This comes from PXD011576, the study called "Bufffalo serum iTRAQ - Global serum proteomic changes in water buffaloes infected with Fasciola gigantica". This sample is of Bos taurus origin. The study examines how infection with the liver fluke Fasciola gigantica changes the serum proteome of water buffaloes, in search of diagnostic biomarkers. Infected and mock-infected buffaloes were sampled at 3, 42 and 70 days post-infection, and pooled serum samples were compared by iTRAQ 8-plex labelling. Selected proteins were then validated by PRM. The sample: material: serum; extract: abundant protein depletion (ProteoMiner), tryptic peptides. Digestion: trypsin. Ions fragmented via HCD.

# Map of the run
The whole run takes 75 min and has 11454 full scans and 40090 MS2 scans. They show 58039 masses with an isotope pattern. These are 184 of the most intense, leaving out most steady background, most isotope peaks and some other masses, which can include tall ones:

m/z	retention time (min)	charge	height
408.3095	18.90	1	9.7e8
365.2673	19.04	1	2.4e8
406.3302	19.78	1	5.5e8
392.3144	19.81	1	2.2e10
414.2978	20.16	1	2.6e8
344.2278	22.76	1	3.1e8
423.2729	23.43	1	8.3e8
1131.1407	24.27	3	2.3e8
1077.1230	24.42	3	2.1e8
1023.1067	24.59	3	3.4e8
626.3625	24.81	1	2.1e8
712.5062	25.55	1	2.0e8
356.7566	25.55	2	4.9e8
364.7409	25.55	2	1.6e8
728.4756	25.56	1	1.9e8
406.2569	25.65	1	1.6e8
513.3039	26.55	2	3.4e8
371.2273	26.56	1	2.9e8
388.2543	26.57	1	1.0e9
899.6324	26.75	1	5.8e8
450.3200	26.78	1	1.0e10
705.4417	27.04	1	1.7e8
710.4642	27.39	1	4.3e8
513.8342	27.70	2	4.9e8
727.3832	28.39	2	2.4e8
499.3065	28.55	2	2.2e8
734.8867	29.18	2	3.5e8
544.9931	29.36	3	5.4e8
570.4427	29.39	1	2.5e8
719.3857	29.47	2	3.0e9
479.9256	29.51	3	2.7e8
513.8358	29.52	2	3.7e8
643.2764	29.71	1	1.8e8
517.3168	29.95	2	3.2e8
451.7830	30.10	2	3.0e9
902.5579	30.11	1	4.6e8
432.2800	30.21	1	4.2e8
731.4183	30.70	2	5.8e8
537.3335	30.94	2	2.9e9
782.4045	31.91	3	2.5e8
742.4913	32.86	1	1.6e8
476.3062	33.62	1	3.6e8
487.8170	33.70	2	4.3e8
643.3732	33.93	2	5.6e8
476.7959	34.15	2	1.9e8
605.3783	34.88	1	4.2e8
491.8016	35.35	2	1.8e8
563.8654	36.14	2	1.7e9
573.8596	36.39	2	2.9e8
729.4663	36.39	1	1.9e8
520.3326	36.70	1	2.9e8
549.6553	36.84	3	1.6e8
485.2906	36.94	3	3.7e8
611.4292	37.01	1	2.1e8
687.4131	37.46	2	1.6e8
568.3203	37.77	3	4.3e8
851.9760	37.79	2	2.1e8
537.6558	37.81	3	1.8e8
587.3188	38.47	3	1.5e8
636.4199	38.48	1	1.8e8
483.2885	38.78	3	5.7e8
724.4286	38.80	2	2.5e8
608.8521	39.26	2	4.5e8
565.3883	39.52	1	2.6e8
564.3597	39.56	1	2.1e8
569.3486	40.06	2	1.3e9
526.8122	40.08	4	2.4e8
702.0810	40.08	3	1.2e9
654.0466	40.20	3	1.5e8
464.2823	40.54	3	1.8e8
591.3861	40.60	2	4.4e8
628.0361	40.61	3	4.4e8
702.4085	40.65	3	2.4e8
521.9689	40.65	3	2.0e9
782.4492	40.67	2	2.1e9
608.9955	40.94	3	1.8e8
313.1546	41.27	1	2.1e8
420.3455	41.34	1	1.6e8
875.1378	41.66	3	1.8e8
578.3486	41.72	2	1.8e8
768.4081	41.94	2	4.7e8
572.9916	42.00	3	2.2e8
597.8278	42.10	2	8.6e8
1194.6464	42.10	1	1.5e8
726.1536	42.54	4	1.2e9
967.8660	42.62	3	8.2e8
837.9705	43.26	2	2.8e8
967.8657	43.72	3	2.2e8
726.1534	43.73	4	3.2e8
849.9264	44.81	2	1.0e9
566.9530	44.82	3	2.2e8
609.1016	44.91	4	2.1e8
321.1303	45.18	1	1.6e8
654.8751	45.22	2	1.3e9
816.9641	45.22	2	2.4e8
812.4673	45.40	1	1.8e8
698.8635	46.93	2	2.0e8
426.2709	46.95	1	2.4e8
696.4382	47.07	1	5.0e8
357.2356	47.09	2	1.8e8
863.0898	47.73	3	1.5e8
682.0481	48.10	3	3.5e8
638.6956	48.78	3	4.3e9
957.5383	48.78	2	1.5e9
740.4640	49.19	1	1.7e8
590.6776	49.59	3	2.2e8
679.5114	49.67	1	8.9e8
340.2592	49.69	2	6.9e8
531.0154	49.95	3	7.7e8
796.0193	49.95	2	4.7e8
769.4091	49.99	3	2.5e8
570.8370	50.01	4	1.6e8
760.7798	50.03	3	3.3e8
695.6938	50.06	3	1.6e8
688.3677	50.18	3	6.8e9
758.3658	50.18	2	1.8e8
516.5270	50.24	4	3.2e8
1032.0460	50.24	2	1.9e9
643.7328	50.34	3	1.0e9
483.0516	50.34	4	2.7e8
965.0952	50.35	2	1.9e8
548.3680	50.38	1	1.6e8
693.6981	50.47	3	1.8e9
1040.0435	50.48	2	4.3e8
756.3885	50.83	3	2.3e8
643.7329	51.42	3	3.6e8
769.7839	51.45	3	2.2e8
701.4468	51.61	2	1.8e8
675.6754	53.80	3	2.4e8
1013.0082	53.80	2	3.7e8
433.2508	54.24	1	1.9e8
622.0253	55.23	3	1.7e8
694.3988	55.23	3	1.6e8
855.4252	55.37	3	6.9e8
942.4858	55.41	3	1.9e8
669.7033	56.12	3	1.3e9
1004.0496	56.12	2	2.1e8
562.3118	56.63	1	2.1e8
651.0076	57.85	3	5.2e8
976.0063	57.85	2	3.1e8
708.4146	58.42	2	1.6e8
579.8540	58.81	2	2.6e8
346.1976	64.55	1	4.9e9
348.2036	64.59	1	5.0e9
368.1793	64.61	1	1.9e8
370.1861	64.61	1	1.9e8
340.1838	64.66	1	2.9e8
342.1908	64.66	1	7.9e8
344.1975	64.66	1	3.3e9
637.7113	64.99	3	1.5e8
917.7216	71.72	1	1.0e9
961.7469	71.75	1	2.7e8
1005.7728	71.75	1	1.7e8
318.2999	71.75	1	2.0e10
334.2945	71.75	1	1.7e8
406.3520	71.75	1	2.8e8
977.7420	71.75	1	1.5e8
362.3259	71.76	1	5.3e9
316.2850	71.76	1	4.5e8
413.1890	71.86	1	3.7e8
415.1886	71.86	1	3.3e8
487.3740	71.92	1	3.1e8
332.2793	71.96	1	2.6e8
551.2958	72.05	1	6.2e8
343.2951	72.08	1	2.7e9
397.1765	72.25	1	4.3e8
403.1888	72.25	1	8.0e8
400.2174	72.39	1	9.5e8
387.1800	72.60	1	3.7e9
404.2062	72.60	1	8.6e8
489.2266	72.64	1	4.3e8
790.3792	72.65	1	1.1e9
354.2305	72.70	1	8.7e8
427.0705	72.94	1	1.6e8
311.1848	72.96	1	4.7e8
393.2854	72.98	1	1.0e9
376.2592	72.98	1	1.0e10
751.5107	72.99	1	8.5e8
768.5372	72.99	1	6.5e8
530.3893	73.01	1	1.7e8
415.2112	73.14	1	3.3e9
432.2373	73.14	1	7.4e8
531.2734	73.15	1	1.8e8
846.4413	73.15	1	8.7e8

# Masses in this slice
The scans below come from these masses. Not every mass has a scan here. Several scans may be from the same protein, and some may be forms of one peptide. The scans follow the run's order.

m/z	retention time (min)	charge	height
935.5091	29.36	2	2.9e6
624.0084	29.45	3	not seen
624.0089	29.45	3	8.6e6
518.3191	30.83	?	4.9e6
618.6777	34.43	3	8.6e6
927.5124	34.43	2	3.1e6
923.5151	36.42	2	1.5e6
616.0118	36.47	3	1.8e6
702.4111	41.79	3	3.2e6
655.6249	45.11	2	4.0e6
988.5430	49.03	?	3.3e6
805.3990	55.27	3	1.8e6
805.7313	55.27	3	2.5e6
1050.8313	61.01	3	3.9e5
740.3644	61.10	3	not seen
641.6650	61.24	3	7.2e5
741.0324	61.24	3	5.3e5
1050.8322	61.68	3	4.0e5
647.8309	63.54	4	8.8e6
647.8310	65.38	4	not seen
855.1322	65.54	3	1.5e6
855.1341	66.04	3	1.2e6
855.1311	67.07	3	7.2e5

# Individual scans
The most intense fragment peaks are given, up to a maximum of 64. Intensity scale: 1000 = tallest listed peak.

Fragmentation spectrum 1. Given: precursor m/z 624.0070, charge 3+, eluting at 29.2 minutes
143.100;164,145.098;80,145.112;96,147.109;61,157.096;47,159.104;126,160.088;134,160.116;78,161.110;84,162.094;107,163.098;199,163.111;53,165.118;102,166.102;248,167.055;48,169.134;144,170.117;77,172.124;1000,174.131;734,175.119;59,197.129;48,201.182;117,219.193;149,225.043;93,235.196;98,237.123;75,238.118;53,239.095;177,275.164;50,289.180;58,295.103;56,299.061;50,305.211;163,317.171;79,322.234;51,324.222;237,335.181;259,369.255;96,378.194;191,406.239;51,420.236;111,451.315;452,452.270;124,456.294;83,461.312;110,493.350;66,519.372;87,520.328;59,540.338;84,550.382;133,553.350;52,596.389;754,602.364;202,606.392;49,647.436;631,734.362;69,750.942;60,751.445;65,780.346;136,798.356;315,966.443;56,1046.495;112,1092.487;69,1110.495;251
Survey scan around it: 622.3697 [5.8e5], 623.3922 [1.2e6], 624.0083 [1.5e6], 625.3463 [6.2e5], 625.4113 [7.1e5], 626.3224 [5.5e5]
Proposed peptides:
  (itraq8)-DM(ox)SGSPASGIPVK(itraq8), probability 99%
Source protein: a variant or close relative of Complement C4 (C4, P01030, Bos taurus)
Peak labels: 305.211 [tag ion], 324.222 [y3 2+], 420.236 [b1], 451.315 [y1], 550.382 [y2], 647.436 [y3], 734.362 [b5-CH4SO], 780.346 [b5-H2O], 798.356 [b5], 966.443 [b7], 1046.495 [b9-CH4SO], 1092.487 [b9-H2O], 1110.495 [b9]

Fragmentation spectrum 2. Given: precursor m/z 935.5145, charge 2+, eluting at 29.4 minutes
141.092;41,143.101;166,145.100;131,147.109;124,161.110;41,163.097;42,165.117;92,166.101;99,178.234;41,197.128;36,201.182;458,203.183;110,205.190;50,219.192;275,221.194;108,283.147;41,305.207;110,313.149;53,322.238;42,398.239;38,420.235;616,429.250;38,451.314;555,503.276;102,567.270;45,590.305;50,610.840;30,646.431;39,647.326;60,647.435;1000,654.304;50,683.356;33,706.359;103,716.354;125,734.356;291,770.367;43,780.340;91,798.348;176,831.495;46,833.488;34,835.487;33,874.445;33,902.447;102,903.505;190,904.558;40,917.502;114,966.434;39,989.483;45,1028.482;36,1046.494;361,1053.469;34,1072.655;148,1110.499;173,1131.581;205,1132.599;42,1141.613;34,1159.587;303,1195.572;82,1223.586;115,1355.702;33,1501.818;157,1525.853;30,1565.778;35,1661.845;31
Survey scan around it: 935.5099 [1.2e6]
The same neutral mass as scan 1, in a different charge state and at about the same time. Shared peaks include scan 1's b1, b5, b7, b9, y1 and y3.
Proposed peptides:
  (itraq8)-DM(ox)SGSPASGIPVK(itraq8), probability 99%
Source protein: a variant or close relative of Complement C4 (C4, P01030, Bos taurus)
Peak labels: 313.149 [internal-GSPA], 420.235 [b1], 451.314 [y1], 567.270 [b2], 590.305 [b3-CH4SO], 647.326 [b4-CH4SO], 647.435 [y3], 654.304 [b3], 734.356 [b5-CH4SO], 780.340 [b5-H2O], 798.348 [b5], 902.447 [b7-CH4SO], 903.505 [precursor-CH4SO 2+], 904.558 [y6], 966.434 [b7], 1046.494 [b9-CH4SO], 1053.469 [b8], 1072.655 [y8], 1110.499 [b9], 1159.587 [b10-CH4SO], 1223.586 [b10], 1355.702 [b12-CH4SO]

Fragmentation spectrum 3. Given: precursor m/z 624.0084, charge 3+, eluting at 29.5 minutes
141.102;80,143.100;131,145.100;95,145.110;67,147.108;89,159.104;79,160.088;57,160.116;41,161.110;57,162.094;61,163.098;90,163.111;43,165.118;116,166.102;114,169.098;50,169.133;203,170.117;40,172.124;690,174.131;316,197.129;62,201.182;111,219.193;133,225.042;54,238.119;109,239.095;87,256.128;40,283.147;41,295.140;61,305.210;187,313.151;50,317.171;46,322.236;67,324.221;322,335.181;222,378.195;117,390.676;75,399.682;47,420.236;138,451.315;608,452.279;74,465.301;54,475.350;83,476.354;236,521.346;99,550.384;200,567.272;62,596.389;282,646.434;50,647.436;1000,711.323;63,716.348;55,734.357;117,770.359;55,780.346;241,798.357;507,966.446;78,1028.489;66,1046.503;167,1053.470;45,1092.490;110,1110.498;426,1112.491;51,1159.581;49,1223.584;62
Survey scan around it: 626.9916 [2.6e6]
The same precursor as scan 1 and at about the same time. The peaks in common include that scan's b1, b5, b7, b9, y1, y2, y3 and y3 2+.
Proposed peptides:
  (itraq8)-DM(ox)SGSPASGIPVK(itraq8), probability 99%
Source protein: a variant or close relative of Complement C4 (C4, P01030, Bos taurus)
Peak labels: 141.102 [internal-PA-CO], 169.098 [internal-PA], 169.133 [internal-PV-CO], 197.129 [internal-PV], 238.119 [internal-SPA-H2O], 256.128 [internal-SPA], 305.210 [tag ion], 313.151 [internal-GSPA], 324.221 [y3 2+], 420.236 [b1], 451.315 [y1], 550.384 [y2], 567.272 [b2], 647.436 [y3], 711.323 [b4], 734.357 [b5-CH4SO], 770.359 [a5], 780.346 [b5-H2O], 798.357 [b5], 966.446 [b7], 1046.503 [b9-CH4SO], 1053.470 [b8], 1092.490 [b9-H2O], 1110.498 [b9], 1159.581 [b10-CH4SO], 1223.584 [b10]

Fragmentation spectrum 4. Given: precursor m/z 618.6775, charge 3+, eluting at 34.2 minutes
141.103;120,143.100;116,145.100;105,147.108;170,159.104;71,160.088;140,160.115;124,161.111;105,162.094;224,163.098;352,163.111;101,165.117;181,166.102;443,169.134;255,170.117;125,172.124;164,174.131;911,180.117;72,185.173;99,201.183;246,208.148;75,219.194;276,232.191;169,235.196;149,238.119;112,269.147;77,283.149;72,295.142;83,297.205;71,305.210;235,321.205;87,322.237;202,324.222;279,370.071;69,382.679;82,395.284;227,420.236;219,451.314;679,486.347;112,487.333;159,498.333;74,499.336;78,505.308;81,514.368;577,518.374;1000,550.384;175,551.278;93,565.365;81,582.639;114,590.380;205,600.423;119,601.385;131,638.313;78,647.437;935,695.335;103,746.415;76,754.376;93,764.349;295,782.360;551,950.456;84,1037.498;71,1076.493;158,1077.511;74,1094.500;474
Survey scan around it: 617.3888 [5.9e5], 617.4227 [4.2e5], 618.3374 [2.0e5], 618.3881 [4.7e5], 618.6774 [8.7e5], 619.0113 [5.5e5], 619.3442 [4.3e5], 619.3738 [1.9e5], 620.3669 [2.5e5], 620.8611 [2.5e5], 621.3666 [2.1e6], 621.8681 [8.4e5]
Against scan 1, the neutral mass is about 15.99 Da lighter. Shared peaks include that scan's b1, y1, y2, y3 and y3 2+. Moved by the same mass: scan 1's b5 to 782.360, b7 to 950.456, b9 to 1094.500.
Proposed peptides:
  (itraq8)-DMSGSPASGIPVK(itraq8), probability 99%
Source protein: a variant or close relative of Complement C4 (C4, P01030, Bos taurus)
Peak labels: 305.210 [tag ion], 324.222 [y3 2+], 420.236 [b1], 451.314 [y1], 550.384 [y2], 551.278 [b2], 638.313 [b3], 647.437 [y3], 695.335 [b4], 764.349 [b5-H2O], 782.360 [b5], 950.456 [b7], 1037.498 [b8], 1076.493 [b9-H2O], 1094.500 [b9]

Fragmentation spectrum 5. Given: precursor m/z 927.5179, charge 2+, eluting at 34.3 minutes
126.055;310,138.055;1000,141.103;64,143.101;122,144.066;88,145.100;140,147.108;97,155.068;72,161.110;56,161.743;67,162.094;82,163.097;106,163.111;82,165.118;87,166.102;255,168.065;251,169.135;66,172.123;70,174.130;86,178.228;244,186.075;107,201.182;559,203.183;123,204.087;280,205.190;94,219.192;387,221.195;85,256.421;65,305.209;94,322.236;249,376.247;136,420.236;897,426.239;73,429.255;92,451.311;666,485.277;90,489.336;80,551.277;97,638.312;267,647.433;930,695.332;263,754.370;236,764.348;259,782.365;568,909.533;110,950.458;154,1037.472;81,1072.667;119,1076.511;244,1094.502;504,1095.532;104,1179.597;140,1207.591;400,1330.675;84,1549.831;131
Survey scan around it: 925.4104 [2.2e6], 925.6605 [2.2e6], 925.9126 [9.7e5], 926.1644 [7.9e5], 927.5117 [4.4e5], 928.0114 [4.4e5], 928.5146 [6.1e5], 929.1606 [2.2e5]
The same neutral mass as scan 4, in a different charge state and at about the same time. The peaks in common include scan 4's b2, b3, b4, b5, b7, b9, y1 and y3.
Proposed peptides:
  (itraq8)-DMSGSPASGIPVK(itraq8), probability 99%
Source protein: a variant or close relative of Complement C4 (C4, P01030, Bos taurus)
Peak labels: 305.209 [tag ion], 420.236 [b1], 451.311 [y1], 551.277 [b2], 638.312 [b3], 647.433 [y3], 695.332 [b4], 754.370 [a5], 764.348 [b5-H2O], 782.365 [b5], 950.458 [b7], 1037.472 [b8], 1072.667 [y8], 1076.511 [b9-H2O], 1094.502 [b9], 1179.597 [a10], 1207.591 [b10]

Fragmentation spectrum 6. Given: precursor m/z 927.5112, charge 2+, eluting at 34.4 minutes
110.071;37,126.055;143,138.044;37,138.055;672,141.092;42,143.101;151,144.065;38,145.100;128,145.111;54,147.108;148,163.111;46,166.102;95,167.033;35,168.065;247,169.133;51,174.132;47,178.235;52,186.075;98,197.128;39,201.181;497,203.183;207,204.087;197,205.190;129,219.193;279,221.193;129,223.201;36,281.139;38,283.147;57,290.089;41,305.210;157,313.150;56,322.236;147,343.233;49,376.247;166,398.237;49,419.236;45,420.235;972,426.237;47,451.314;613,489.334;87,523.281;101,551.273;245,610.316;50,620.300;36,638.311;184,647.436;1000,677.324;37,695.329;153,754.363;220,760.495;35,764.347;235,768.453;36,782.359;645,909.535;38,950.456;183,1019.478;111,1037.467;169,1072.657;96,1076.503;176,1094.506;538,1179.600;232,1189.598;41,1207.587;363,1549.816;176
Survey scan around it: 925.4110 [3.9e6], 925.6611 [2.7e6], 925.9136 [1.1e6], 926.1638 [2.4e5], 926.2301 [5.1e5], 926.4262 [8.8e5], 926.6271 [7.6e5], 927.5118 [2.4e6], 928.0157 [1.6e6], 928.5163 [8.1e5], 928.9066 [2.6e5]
The same neutral mass as scan 4, in a different charge state and at about the same time. Recurring here: scan 4's b2, b3, b4, b5, b7, b9, y1 and y3.
Proposed peptides:
  (itraq8)-DMSGSPASGIPVK(itraq8), probability 99%
Source protein: a variant or close relative of Complement C4 (C4, P01030, Bos taurus)
Peak labels: 169.133 [internal-PV-CO], 197.128 [internal-PV], 305.210 [tag ion], 313.150 [internal-GSPA], 420.235 [b1], 451.314 [y1], 523.281 [a2], 551.273 [b2], 610.316 [a3], 620.300 [b3-H2O], 638.311 [b3], 647.436 [y3], 677.324 [b4-H2O], 695.329 [b4], 754.363 [a5], 764.347 [b5-H2O], 782.359 [b5], 950.456 [b7], 1019.478 [b8-H2O], 1037.467 [b8], 1072.657 [y8], 1076.503 [b9-H2O], 1094.506 [b9], 1207.587 [b10]

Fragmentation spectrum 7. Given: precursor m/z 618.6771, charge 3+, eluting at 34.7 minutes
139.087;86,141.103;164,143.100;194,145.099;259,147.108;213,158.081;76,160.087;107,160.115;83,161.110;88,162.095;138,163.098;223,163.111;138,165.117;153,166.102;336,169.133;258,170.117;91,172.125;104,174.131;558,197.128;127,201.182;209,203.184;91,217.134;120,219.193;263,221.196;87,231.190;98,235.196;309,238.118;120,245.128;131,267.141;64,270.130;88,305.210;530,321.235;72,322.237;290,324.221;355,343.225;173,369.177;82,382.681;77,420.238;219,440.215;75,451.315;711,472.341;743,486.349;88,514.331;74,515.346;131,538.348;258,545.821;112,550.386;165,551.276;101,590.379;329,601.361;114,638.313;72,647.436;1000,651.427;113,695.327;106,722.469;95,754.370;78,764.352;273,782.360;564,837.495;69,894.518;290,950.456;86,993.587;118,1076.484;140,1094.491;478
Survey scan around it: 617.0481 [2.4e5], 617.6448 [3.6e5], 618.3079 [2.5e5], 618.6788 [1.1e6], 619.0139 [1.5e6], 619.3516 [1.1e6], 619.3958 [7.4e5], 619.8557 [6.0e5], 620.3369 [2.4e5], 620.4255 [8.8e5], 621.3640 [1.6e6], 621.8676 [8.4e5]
Same precursor as scan 4 and at about the same time. The peaks in common include scan 4's b4, b5, b7, b9, y1, y2, y3 and y3 2+.
Proposed peptides:
  (itraq8)-DMSGSPASGIPVK(itraq8), probability 99%
Source protein: a variant or close relative of Complement C4 (C4, P01030, Bos taurus)
Peak labels: 305.210 [tag ion], 324.221 [y3 2+], 420.238 [b1], 451.315 [y1], 550.386 [y2], 551.276 [b2], 638.313 [b3], 647.436 [y3], 695.327 [b4], 754.370 [a5], 764.352 [b5-H2O], 782.360 [b5], 950.456 [b7], 1076.484 [b9-H2O], 1094.491 [b9]

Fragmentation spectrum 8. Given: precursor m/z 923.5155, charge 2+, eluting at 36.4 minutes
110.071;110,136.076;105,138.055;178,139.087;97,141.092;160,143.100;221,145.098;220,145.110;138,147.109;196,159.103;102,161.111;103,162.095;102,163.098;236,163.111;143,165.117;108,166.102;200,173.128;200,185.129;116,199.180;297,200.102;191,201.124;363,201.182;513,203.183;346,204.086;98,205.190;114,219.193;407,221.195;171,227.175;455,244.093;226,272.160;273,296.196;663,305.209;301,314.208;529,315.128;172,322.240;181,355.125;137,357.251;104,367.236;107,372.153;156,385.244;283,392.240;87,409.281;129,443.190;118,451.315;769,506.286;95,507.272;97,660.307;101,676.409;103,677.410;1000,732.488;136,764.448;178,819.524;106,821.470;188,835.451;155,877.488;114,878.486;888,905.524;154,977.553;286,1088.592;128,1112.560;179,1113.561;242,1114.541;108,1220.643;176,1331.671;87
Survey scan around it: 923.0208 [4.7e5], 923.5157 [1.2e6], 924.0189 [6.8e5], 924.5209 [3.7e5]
Proposed peptides:
  ILSLAQDQVGGSPEK(itraq8), probability 99%
Source protein: a variant or close relative of Complement C4 (C4, P01030, Bos taurus)
Peak labels: 199.180 [a2], 227.175 [b2], 272.160 [internal-SLA], 296.196 [b3-H2O], 314.208 [b3], 315.128 [internal-AQD], 372.153 [internal-QDQ], 385.244 [internal-LSLA], 409.281 [b4-H2O], 443.190 [internal-AQDQ], 451.315 [y1], 677.410 [y3], 764.448 [y4], 821.470 [y5], 878.486 [y6], 977.553 [y7], 1088.592 [y8-NH3], 1220.643 [y9], 1331.671 [y10-NH3]

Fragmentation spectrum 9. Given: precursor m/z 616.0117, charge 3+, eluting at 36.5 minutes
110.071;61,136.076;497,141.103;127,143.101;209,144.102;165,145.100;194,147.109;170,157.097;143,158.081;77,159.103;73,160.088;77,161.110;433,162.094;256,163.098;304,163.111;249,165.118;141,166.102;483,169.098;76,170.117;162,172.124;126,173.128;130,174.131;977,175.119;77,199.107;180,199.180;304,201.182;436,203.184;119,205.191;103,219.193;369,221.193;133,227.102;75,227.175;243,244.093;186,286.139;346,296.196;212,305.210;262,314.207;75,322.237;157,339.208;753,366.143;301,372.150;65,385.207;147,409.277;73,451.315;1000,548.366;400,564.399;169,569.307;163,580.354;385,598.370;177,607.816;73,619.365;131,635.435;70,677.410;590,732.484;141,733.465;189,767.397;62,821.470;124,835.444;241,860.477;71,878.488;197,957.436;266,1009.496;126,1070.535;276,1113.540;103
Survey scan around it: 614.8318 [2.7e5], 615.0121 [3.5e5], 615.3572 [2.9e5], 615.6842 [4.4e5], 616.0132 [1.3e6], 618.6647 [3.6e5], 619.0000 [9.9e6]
The same neutral mass as scan 8, in a different charge state and at about the same time. The peaks in common include scan 8's b2, b3, y1, y3, y5 and y6.
Proposed peptides:
  ILSLAQDQVGGSPEK(itraq8), probability 99%
Source protein: a variant or close relative of Complement C4 (C4, P01030, Bos taurus)
Peak labels: 199.180 [a2], 227.175 [b2], 296.196 [b3-H2O], 305.210 [tag ion], 314.207 [b3], 339.208 [y3 2+], 372.150 [internal-QDQ], 409.277 [b4-H2O], 451.315 [y1], 580.354 [y2], 677.410 [y3], 821.470 [y5], 860.477 [y6-H2O], 878.488 [y6]

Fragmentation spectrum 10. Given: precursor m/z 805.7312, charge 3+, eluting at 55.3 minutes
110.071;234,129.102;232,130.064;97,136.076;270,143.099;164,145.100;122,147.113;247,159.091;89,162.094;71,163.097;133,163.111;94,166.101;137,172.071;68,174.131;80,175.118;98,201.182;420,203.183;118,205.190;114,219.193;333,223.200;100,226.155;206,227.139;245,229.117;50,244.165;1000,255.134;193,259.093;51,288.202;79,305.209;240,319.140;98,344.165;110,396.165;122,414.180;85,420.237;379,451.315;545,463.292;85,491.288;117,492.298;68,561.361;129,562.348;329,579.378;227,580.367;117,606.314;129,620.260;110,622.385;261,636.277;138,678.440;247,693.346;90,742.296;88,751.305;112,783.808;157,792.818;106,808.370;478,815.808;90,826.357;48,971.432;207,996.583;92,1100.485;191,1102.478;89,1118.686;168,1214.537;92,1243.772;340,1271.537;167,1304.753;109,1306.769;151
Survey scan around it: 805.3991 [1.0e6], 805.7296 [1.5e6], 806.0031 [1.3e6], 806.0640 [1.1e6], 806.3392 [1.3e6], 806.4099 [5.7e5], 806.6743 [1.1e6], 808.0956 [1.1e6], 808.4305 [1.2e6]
Proposed peptides:
  (itraq8)-DWSDYENGFGNFVQK(itraq8) as its M+1 isotope, probability 98%
Source protein: Fibrinogen-like protein 1 (FGL1, Q3SZZ7, Bos taurus)
Peak labels: 136.076 [imm Y], 159.091 [imm W], 305.209 [tag ion], 319.140 [internal-NGF], 420.237 [b1], 451.315 [y1], 561.361 [y2-H2O], 562.348 [y2-NH3], 579.378 [y2], 606.314 [b2], 678.440 [y3], 693.346 [b3], 808.370 [b4], 971.432 [b5], 996.583 [y6], 1100.485 [b6], 1271.537 [b8]

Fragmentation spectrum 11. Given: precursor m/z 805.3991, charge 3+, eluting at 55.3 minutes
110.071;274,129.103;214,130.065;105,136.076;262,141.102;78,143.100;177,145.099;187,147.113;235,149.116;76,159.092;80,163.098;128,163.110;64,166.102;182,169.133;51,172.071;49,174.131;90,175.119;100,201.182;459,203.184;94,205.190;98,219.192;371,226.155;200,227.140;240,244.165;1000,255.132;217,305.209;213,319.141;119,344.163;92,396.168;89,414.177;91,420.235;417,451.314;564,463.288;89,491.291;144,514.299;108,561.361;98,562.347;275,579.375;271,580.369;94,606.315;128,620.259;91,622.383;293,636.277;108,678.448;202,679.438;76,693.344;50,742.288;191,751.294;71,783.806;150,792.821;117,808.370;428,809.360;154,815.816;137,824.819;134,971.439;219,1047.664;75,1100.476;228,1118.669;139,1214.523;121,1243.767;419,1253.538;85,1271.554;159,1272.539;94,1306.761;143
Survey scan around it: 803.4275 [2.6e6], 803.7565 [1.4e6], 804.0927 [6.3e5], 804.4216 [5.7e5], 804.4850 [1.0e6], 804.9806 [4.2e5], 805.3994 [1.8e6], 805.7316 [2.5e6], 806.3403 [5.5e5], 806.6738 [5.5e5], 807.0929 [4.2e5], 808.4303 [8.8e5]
Proposed peptides:
  (itraq8)-DWSDYENGFGNFVQK(itraq8), probability 99%
Source protein: Fibrinogen-like protein 1 (FGL1, Q3SZZ7, Bos taurus)
Peak labels: 136.076 [imm Y], 159.092 [imm W], 305.209 [tag ion], 420.235 [b1], 451.314 [y1], 561.361 [y2-H2O], 562.347 [y2-NH3], 579.375 [y2], 606.315 [b2], 678.448 [y3], 693.344 [b3], 808.370 [b4], 971.439 [b5], 1100.476 [b6], 1214.523 [b7], 1253.538 [b8-H2O], 1271.554 [b8]

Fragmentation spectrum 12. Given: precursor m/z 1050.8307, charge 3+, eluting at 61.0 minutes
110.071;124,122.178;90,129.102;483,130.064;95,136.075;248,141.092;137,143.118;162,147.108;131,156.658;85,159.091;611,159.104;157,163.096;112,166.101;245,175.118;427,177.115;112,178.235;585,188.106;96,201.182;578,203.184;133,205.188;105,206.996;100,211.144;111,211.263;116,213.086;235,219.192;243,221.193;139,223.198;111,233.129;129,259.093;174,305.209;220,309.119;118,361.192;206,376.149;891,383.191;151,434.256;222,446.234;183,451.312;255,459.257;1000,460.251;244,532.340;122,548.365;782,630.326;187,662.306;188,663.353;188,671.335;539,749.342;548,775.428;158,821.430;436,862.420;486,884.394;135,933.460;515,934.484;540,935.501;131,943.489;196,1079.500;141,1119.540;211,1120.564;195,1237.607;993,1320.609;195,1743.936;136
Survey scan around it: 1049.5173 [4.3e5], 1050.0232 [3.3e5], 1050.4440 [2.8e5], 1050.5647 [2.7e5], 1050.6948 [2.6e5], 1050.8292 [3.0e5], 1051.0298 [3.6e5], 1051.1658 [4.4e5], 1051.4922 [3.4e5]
Proposed peptides:
  (itraq8)-TQEGTLTSDPYDFANSWALSSEE(me)QR, probability 35%
Source protein: von Willebrand factor (VWF, P80012, Bos taurus), if the peptide is right
Peak labels: 136.075 [imm Y], 159.091 [imm W], 175.118 [y1], 305.209 [tag ion], 376.149 [internal-DPY], 446.234 [y3], 662.306 [y5], 663.353 [b3], 749.342 [y6], 821.430 [b5], 862.420 [y7], 933.460 [y8], 1119.540 [y9], 1237.607 [b9], 1320.609 [y11]

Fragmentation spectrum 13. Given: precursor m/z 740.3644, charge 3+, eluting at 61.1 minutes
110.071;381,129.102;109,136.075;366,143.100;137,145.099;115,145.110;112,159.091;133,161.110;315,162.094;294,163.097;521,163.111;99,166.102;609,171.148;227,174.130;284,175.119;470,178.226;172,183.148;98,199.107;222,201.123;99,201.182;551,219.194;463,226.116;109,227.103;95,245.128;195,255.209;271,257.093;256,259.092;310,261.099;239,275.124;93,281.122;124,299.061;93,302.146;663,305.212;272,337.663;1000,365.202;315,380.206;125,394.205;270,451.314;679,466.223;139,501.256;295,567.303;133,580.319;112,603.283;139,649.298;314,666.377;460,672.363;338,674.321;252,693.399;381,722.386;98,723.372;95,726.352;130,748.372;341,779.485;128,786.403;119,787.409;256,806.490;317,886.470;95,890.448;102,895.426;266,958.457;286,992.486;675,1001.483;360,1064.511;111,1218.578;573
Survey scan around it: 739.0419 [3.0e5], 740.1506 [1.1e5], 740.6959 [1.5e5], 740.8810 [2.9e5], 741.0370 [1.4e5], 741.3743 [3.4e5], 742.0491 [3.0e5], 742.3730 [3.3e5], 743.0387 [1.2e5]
Proposed peptides:
  [+304.2054]-C[+58.0055]HALVDPEPFVALC[+58.0055]ER, probability 90%
Source protein: von Willebrand factor (VWF, P80012, Bos taurus)
Peak labels: 110.071 [imm H], 175.119 [y1], 281.122 [y4-NH3 2+], 302.146 [b2 2+], 305.212 [tag ion], 337.663 [b3 2+], 394.205 [b4 2+], 466.223 [b1], 501.256 [b6 2+], 603.283 [b2], 649.298 [y5], 674.321 [b3], 748.372 [y6], 787.409 [b4], 886.470 [b5], 895.426 [y7], 958.457 [b14 2+], 992.486 [y8], 1218.578 [y10]

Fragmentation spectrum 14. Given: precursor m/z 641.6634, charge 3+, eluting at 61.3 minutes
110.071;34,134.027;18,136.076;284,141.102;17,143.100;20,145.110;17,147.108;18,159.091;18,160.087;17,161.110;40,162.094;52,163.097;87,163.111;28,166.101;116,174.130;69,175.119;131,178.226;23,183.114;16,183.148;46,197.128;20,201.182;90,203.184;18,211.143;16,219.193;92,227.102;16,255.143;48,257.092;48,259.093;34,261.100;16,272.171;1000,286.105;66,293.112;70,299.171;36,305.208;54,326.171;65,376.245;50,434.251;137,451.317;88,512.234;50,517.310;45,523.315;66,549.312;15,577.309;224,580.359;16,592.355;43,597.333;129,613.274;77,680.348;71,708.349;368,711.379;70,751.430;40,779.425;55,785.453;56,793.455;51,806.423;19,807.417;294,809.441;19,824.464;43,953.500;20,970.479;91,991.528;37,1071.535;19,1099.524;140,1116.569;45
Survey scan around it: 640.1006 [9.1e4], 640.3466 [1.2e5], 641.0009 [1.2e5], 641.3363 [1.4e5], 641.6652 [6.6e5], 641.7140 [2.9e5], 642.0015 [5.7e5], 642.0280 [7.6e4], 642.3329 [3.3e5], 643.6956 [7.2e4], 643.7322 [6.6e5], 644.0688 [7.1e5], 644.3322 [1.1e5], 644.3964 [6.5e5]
Proposed peptides:
  (itraq8)-EE(me)MVYELNPLDPR, probability 90%
Source protein: a variant or close relative of Complement C4 (C4, P01030, Bos taurus)
Peak labels: 136.076 [imm Y], 175.119 [y1], 183.148 [internal-PL-CO], 211.143 [internal-PL], 255.143 [y2-NH3], 272.171 [y2], 293.112 [internal-YE], 299.171 [y5 2+], 326.171 [internal-PLD], 434.251 [b1], 549.312 [a2], 577.309 [b2], 597.333 [y5], 680.348 [a3], 708.349 [b3], 711.379 [y6], 779.425 [a4], 807.417 [b4], 824.464 [y7], 953.500 [y8], 970.479 [b5], 1071.535 [a6], 1099.524 [b6], 1116.569 [y9]

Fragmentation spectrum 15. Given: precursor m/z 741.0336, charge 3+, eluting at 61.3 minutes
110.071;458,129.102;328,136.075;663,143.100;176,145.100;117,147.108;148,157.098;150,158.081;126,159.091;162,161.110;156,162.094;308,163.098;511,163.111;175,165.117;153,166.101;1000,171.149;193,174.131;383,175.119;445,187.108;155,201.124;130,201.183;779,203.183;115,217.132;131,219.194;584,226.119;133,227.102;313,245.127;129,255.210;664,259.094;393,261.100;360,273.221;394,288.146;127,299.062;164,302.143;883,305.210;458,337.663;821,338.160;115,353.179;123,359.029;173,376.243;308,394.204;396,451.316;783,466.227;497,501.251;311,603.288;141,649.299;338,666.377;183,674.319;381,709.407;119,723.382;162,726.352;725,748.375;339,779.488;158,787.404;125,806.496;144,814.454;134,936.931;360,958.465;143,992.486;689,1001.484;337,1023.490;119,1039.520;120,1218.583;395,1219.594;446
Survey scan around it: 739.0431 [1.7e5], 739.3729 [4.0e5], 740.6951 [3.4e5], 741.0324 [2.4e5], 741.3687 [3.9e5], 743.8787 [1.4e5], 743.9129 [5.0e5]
Proposed peptides:
  [+304.2054]-C[+58.0055]HALVDPEPFVALC[+58.0055]ER as its M+2 isotope, probability 85%
Source protein: von Willebrand factor (VWF, P80012, Bos taurus)
Peak labels: 110.071 [imm H], 175.119 [y1], 302.143 [b2 2+], 305.210 [tag ion], 337.663 [b3 2+], 394.204 [b4 2+], 466.227 [b1], 501.251 [b6 2+], 603.288 [b2], 649.299 [y5], 674.319 [b3], 748.375 [y6], 787.404 [b4], 958.465 [b14 2+], 992.486 [y8], 1001.484 [b6], 1218.583 [y10], 1219.594 [y10 iso1]

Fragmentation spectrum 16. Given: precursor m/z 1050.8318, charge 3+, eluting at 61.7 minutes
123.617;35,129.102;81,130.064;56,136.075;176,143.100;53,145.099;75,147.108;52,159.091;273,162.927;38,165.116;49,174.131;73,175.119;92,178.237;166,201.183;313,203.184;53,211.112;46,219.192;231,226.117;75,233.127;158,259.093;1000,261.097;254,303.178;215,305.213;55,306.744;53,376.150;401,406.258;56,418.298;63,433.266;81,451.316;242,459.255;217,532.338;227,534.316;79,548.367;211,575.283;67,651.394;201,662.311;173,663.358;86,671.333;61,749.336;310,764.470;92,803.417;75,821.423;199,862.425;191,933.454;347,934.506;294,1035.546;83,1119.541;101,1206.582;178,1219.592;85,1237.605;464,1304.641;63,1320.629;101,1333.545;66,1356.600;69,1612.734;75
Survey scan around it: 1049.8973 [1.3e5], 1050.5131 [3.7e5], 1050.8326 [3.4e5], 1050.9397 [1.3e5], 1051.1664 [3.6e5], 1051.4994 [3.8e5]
Proposed peptides:
  (itraq8)-TQEGTLTSDPYDFANSWALSSE(me)EQR, probability 45%
  (itraq8)-TQEGTLTSDPYDFANSWALSSEE(me)QR, probability 45%
These differ only in where the modification sits.
Source protein: von Willebrand factor (VWF, P80012, Bos taurus)
Peak labels, assuming the first: 136.075 [imm Y], 159.091 [imm W], 175.119 [y1], 303.178 [y2], 305.213 [tag ion], 376.150 [internal-DPY], 406.258 [b1], 534.316 [b2], 575.283 [y4], 662.311 [y5], 663.358 [b3], 749.336 [y6], 803.417 [b5-H2O], 821.423 [b5], 862.425 [y7], 933.454 [y8], 934.506 [b6], 1035.546 [b7], 1119.541 [y9], 1206.582 [y10], 1219.592 [b9-H2O], 1237.605 [b9], 1320.629 [y11], 1612.734 [b12]

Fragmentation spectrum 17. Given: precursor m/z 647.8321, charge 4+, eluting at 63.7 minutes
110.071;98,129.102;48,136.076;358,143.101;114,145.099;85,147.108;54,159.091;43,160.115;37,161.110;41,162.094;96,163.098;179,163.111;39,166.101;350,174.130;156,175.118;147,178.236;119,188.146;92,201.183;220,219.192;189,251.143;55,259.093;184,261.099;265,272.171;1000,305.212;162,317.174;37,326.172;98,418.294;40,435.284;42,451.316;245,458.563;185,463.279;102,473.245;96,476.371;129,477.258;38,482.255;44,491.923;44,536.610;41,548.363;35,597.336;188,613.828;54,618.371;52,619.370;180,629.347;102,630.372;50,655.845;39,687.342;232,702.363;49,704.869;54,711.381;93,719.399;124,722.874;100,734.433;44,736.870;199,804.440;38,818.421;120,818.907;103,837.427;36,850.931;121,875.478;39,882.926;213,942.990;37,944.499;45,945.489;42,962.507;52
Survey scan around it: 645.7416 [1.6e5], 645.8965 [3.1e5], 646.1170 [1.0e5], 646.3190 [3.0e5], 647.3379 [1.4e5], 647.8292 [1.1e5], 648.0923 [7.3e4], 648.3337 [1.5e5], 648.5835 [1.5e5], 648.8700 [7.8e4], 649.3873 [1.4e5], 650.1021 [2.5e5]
Against scan 14, this peptide measures about 665.33 Da heavier. Shared peaks include scan 14's y1, y2, y5 and y6.
Proposed peptides:
  (itraq8)-EGALHREEM(ox)VYELNPLDPR, probability 99%
Source protein: a variant or close relative of Complement C4 (C4, P01030, Bos taurus)
Peak labels: 110.071 [imm H], 136.076 [imm Y], 175.118 [y1], 272.171 [y2], 305.212 [tag ion], 326.172 [internal-PLD], 458.563 [b9 3+], 463.279 [a2], 477.258 [y8 2+], 597.336 [y5], 613.828 [b8 2+], 687.342 [b9 2+], 711.381 [y6], 736.870 [b10 2+], 818.421 [b11 2+], 882.926 [b12 2+]

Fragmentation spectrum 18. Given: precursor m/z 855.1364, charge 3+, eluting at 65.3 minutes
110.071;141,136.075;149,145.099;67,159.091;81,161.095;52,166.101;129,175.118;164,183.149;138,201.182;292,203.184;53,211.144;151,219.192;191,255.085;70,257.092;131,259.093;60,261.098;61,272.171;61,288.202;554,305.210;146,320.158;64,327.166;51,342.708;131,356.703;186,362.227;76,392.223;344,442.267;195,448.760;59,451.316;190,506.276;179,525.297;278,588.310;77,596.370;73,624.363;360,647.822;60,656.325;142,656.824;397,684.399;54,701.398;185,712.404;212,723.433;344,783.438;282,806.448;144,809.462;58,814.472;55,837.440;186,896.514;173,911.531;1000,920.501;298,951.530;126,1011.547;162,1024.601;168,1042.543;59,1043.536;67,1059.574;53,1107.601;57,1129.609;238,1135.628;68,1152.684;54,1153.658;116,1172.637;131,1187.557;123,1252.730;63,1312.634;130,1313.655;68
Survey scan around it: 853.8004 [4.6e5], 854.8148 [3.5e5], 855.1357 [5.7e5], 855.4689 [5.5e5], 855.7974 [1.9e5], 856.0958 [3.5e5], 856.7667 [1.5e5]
Proposed peptides:
  (itraq8)-HGGGVALDGQDVQIPLLQGDLR as its M+1 isotope, probability 75%
  (itraq8)-HGGGVALDGQ(deam)DVQIPLLQGDLR, probability 20%
  (itraq8)-HGGGVALDGQDVQ(deam)IPLLQGDLR, probability 5%
The extra dalton could be deamidation or an isotope peak.
Source protein: von Willebrand factor (VWF, P80012, Bos taurus)
Peak labels, assuming the first: 110.071 [imm H], 175.118 [y1], 183.149 [internal-IP-CO], 211.144 [internal-IP], 288.202 [y2], 305.210 [tag ion], 356.703 [b5 2+], 392.223 [b6 2+], 442.267 [b1], 448.760 [b7 2+], 506.276 [b8 2+], 588.310 [y5], 647.822 [b11-NH3 2+], 656.325 [b11 2+], 656.824 [b11 2+ iso1], 701.398 [y6], 712.404 [b5], 783.438 [b6], 814.472 [y7], 896.514 [b7], 911.531 [y8], 1011.547 [b8], 1024.601 [y9], 1129.609 [b20-NH3 2+], 1135.628 [y10-NH3], 1152.684 [y10]

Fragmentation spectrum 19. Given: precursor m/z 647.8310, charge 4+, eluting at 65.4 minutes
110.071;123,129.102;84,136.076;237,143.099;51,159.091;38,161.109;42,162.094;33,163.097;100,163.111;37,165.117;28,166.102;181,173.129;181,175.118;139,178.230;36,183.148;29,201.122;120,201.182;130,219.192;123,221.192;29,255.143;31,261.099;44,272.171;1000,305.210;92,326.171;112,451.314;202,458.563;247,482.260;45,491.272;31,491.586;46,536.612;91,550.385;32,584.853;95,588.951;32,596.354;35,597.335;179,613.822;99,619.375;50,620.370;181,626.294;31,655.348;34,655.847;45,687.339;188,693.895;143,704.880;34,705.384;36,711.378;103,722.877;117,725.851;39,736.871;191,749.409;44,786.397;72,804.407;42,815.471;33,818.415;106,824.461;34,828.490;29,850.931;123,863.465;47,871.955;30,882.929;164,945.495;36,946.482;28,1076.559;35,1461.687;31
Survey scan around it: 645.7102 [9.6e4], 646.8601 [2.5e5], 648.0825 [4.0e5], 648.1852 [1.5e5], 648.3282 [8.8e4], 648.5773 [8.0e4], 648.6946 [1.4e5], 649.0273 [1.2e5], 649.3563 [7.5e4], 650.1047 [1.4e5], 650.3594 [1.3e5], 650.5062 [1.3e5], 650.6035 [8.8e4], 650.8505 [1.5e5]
Same precursor as scan 17, but 2 min later. Shared peaks include that scan's b9 3+, b10 2+, b11 2+, b12 2+, y1, y2, y5 and y6.
Proposed peptides:
  (itraq8)-EGALHREEM(ox)VYELNPLDPR, probability 99%
Source protein: a variant or close relative of Complement C4 (C4, P01030, Bos taurus)
Peak labels: 110.071 [imm H], 136.076 [imm Y], 175.118 [y1], 255.143 [y2-NH3], 272.171 [y2], 305.210 [tag ion], 326.171 [internal-PLD], 458.563 [b9 3+], 491.272 [b2], 491.586 [b10 3+], 588.951 [b12 3+], 597.335 [y5], 613.822 [b8 2+], 687.339 [b9 2+], 711.378 [y6], 736.871 [b10 2+], 818.415 [b11 2+], 824.461 [y7], 882.929 [b12 2+]

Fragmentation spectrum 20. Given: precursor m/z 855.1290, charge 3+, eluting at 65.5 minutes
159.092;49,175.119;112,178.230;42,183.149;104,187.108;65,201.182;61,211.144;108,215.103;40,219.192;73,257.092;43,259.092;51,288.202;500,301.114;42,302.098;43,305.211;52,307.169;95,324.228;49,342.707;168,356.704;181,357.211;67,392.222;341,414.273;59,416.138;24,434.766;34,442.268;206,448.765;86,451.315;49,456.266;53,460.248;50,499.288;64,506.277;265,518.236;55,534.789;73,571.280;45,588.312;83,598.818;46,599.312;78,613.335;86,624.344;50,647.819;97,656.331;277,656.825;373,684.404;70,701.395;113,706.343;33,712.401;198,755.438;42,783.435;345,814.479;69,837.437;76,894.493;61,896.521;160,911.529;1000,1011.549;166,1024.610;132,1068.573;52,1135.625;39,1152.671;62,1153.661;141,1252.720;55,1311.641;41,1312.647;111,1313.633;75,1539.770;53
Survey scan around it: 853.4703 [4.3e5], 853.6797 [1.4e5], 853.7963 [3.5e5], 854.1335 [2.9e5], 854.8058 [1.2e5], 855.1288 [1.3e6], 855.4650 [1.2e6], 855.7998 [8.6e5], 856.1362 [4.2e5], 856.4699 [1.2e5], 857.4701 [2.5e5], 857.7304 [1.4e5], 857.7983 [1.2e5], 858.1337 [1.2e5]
Proposed peptides:
  (itraq8)-HGGGVALDGQDVQ(deam)IPLLQGDLR, probability 95%
Source protein: von Willebrand factor (VWF, P80012, Bos taurus)
Peak labels: 175.119 [y1], 183.149 [internal-IP-CO], 187.108 [internal-DV-CO], 211.144 [internal-IP], 215.103 [internal-DV], 288.202 [y2], 301.114 [internal-DGQ], 305.211 [tag ion], 307.169 [b4 2+], 324.228 [internal-IPL], 356.704 [b5 2+], 392.222 [b6 2+], 414.273 [a1], 416.138 [internal-DGQD], 442.268 [b1], 448.765 [b7 2+], 456.266 [y8 2+], 460.248 [y4], 499.288 [b2], 506.277 [b8 2+], 534.789 [b9 2+], 571.280 [y5-NH3], 588.312 [y5], 598.818 [b10 2+], 613.335 [b4], 647.819 [b11-NH3 2+], 656.331 [b11 2+], 684.404 [a5], 701.395 [y6], 712.401 [b5], 755.438 [a6], 783.435 [b6], 814.479 [y7], 894.493 [y8-NH3], 896.521 [b7], 911.529 [y8], 1011.549 [b8], 1024.610 [y9], 1068.573 [b9], 1135.625 [y10-H2O], 1153.661 [y10], 1252.720 [y11], 1311.641 [b11], 1539.770 [b13]

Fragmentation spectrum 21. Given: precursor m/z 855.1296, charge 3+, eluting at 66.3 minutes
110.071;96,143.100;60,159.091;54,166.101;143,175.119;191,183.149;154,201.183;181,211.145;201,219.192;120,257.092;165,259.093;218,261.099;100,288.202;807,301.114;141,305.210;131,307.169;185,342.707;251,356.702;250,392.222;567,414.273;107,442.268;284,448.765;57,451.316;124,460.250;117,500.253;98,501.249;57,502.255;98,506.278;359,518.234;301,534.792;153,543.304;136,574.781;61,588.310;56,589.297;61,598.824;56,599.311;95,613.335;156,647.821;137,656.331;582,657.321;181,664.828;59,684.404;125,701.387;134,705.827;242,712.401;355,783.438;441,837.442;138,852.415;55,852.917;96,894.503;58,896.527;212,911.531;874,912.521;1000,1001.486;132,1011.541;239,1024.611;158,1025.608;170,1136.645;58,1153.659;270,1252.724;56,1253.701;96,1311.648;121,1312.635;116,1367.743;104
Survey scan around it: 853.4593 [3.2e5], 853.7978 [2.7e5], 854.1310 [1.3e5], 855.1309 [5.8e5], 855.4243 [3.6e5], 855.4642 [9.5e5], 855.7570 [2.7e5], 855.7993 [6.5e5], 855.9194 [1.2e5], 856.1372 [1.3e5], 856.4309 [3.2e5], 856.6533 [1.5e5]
Same precursor as scan 20. Recurring here: scan 20's y2, y4, y5, y6, y8, y9, y10 and y11.
Proposed peptides:
  (itraq8)-HGGGVALDGQDVQ(deam)IPLLQGDLR, probability 95%
Source protein: von Willebrand factor (VWF, P80012, Bos taurus)
Peak labels: 110.071 [imm H], 175.119 [y1], 183.149 [internal-IP-CO], 211.145 [internal-IP], 288.202 [y2], 301.114 [internal-DGQ], 305.210 [tag ion], 307.169 [b4 2+], 356.702 [b5 2+], 392.222 [b6 2+], 414.273 [a1], 442.268 [b1], 448.765 [b7 2+], 460.250 [y4], 506.278 [b8 2+], 534.792 [b9 2+], 588.310 [y5], 598.824 [b10 2+], 613.335 [b4], 647.821 [b11-NH3 2+], 656.331 [b11 2+], 684.404 [a5], 701.387 [y6], 712.401 [b5], 783.438 [b6], 894.503 [y8-NH3], 896.527 [b7], 911.531 [y8], 1011.541 [b8], 1024.611 [y9], 1025.608 [y9 iso1], 1136.645 [y10-NH3], 1153.659 [y10], 1252.724 [y11], 1311.648 [b11], 1367.743 [y12]

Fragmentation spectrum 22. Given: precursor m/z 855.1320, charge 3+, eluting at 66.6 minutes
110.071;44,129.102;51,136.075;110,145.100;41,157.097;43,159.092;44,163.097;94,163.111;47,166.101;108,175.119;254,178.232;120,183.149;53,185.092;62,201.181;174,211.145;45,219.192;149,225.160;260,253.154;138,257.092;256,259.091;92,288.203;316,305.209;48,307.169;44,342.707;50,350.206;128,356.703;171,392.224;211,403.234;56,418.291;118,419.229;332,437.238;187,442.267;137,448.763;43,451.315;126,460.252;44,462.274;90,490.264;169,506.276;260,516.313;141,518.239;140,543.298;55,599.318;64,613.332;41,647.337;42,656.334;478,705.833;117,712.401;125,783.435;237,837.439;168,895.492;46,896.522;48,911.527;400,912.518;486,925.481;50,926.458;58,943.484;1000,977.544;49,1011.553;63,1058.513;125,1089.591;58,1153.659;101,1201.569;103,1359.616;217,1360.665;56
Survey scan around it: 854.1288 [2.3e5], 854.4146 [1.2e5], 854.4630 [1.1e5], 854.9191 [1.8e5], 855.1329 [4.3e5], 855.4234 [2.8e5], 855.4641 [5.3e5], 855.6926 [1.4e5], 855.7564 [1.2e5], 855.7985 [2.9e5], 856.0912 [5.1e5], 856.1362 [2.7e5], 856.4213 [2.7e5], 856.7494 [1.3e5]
Same precursor as scan 21 and at about the same time. A modification may sit on another residue here, which would move the fragments between the two sites. The peaks in common include scan 21's b7 2+, b8, b8 2+, b11 2+, y1, y2, y4 and y10.
Proposed peptides:
  (itraq8)-HGGGVALDGQDVQIPLLQ(deam)GDLR, probability 75%
  (itraq8)-HGGGVALDGQDVQ(deam)IPLLQGDLR, probability 10%
  (itraq8)-HGGGVALDGQDVQIPLLQGDLR as its M+1 isotope, probability 10%
Source protein: von Willebrand factor (VWF, P80012, Bos taurus)
Peak labels, assuming the first: 110.071 [imm H], 175.119 [y1], 288.203 [y2], 307.169 [b4 2+], 356.703 [b5 2+], 392.224 [b6 2+], 403.234 [y3], 442.267 [b1], 448.763 [b7 2+], 460.252 [y4], 506.276 [b8 2+], 613.332 [b4], 647.337 [b11-H2O 2+], 656.334 [b11 2+], 712.401 [b5], 783.435 [b6], 895.492 [y8-NH3], 896.522 [b7], 912.518 [y8], 1011.553 [b8], 1153.659 [y10]

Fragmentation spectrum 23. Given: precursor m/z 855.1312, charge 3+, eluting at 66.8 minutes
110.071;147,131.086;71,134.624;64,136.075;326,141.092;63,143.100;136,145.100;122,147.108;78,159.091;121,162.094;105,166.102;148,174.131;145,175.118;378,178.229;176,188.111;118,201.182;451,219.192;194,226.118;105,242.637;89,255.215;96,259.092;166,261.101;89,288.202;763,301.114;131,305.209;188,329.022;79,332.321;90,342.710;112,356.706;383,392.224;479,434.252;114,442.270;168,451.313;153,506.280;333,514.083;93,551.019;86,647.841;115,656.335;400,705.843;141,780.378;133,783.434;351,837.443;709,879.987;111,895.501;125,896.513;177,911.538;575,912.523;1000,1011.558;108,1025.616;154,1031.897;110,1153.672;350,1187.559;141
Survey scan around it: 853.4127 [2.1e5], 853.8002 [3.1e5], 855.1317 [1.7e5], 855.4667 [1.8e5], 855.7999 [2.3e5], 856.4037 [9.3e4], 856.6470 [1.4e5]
The same precursor as scan 21. A modification may sit on another residue here, which would move the fragments between the two sites. Shared peaks include scan 21's b6 2+, b7, b8, b8 2+, b11 2+, y1, y2 and y10.
Proposed peptides:
  (itraq8)-HGGGVALDGQDVQIPLLQ(deam)GDLR, probability 80%
  (itraq8)-HGGGVALDGQDVQIPLLQGDLR as its M+1 isotope, probability 5%
The extra dalton could be deamidation or an isotope peak.
Source protein: von Willebrand factor (VWF, P80012, Bos taurus)
Peak labels, assuming the first: 110.071 [imm H], 175.118 [y1], 288.202 [y2], 301.114 [internal-DGQ], 356.706 [b5 2+], 392.224 [b6 2+], 442.270 [b1], 506.280 [b8 2+], 656.335 [b11 2+], 783.434 [b6], 895.501 [y8-NH3], 896.513 [b7], 912.523 [y8], 1011.558 [b8], 1025.616 [y9], 1153.672 [y10]

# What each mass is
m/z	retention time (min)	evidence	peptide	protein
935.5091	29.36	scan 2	(itraq8)-DM(ox)SGSPASGIPVK(itraq8)	a variant or close relative of C4
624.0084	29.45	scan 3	(itraq8)-DM(ox)SGSPASGIPVK(itraq8)	a variant or close relative of C4
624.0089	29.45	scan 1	(itraq8)-DM(ox)SGSPASGIPVK(itraq8)	a variant or close relative of C4
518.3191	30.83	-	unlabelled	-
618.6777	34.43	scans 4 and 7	(itraq8)-DMSGSPASGIPVK(itraq8)	a variant or close relative of C4
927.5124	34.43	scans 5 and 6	(itraq8)-DMSGSPASGIPVK(itraq8)	a variant or close relative of C4
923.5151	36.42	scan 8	ILSLAQDQVGGSPEK(itraq8)	a variant or close relative of C4
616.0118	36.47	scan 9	ILSLAQDQVGGSPEK(itraq8)	a variant or close relative of C4
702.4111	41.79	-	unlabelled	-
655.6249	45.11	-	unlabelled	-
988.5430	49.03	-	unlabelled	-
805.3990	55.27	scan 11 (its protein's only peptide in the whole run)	(itraq8)-DWSDYENGFGNFVQK(itraq8)	FGL1 (rests on one peptide)
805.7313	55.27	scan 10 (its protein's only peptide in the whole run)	(itraq8)-DWSDYENGFGNFVQK(itraq8) as its M+1 isotope	FGL1 (rests on one peptide)
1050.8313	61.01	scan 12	(itraq8)-TQEGTLTSDPYDFANSWALSSEE(me)QR (only a guess)	VWF, if the peptide is right
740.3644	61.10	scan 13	[+304.2054]-C[+58.0055]HALVDPEPFVALC[+58.0055]ER	VWF
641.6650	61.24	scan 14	(itraq8)-EE(me)MVYELNPLDPR	a variant or close relative of C4
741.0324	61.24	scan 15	[+304.2054]-C[+58.0055]HALVDPEPFVALC[+58.0055]ER as its M+2 isotope	VWF
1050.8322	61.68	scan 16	(itraq8)-TQEGTLTSDPYDFANSWALSSE(me)EQR (site uncertain)	VWF
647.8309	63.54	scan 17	(itraq8)-EGALHREEM(ox)VYELNPLDPR	a variant or close relative of C4
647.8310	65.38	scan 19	(itraq8)-EGALHREEM(ox)VYELNPLDPR	a variant or close relative of C4
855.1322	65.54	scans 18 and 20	(itraq8)-HGGGVALDGQDVQ(deam)IPLLQGDLR	VWF
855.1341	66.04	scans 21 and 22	(itraq8)-HGGGVALDGQDVQ(deam)IPLLQGDLR	VWF
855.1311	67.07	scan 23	(itraq8)-HGGGVALDGQDVQIPLLQ(deam)GDLR (uncertain)	VWF

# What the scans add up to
- Scans 1, 2, 3, 4, 5, 6, 7, 8, 9, 14, 17 and 19: 4 peptides of Complement C4 (C4, P01030, Bos taurus) or of its close relatives.
- Scans 13, 15, 16, 18, 20, 21, 22 and 23: 3 peptides of von Willebrand factor (VWF, P80012, Bos taurus). These scans cover residues 175-199, 236-251 and 459-480 of its 937 residues. Scan 12 may belong here too.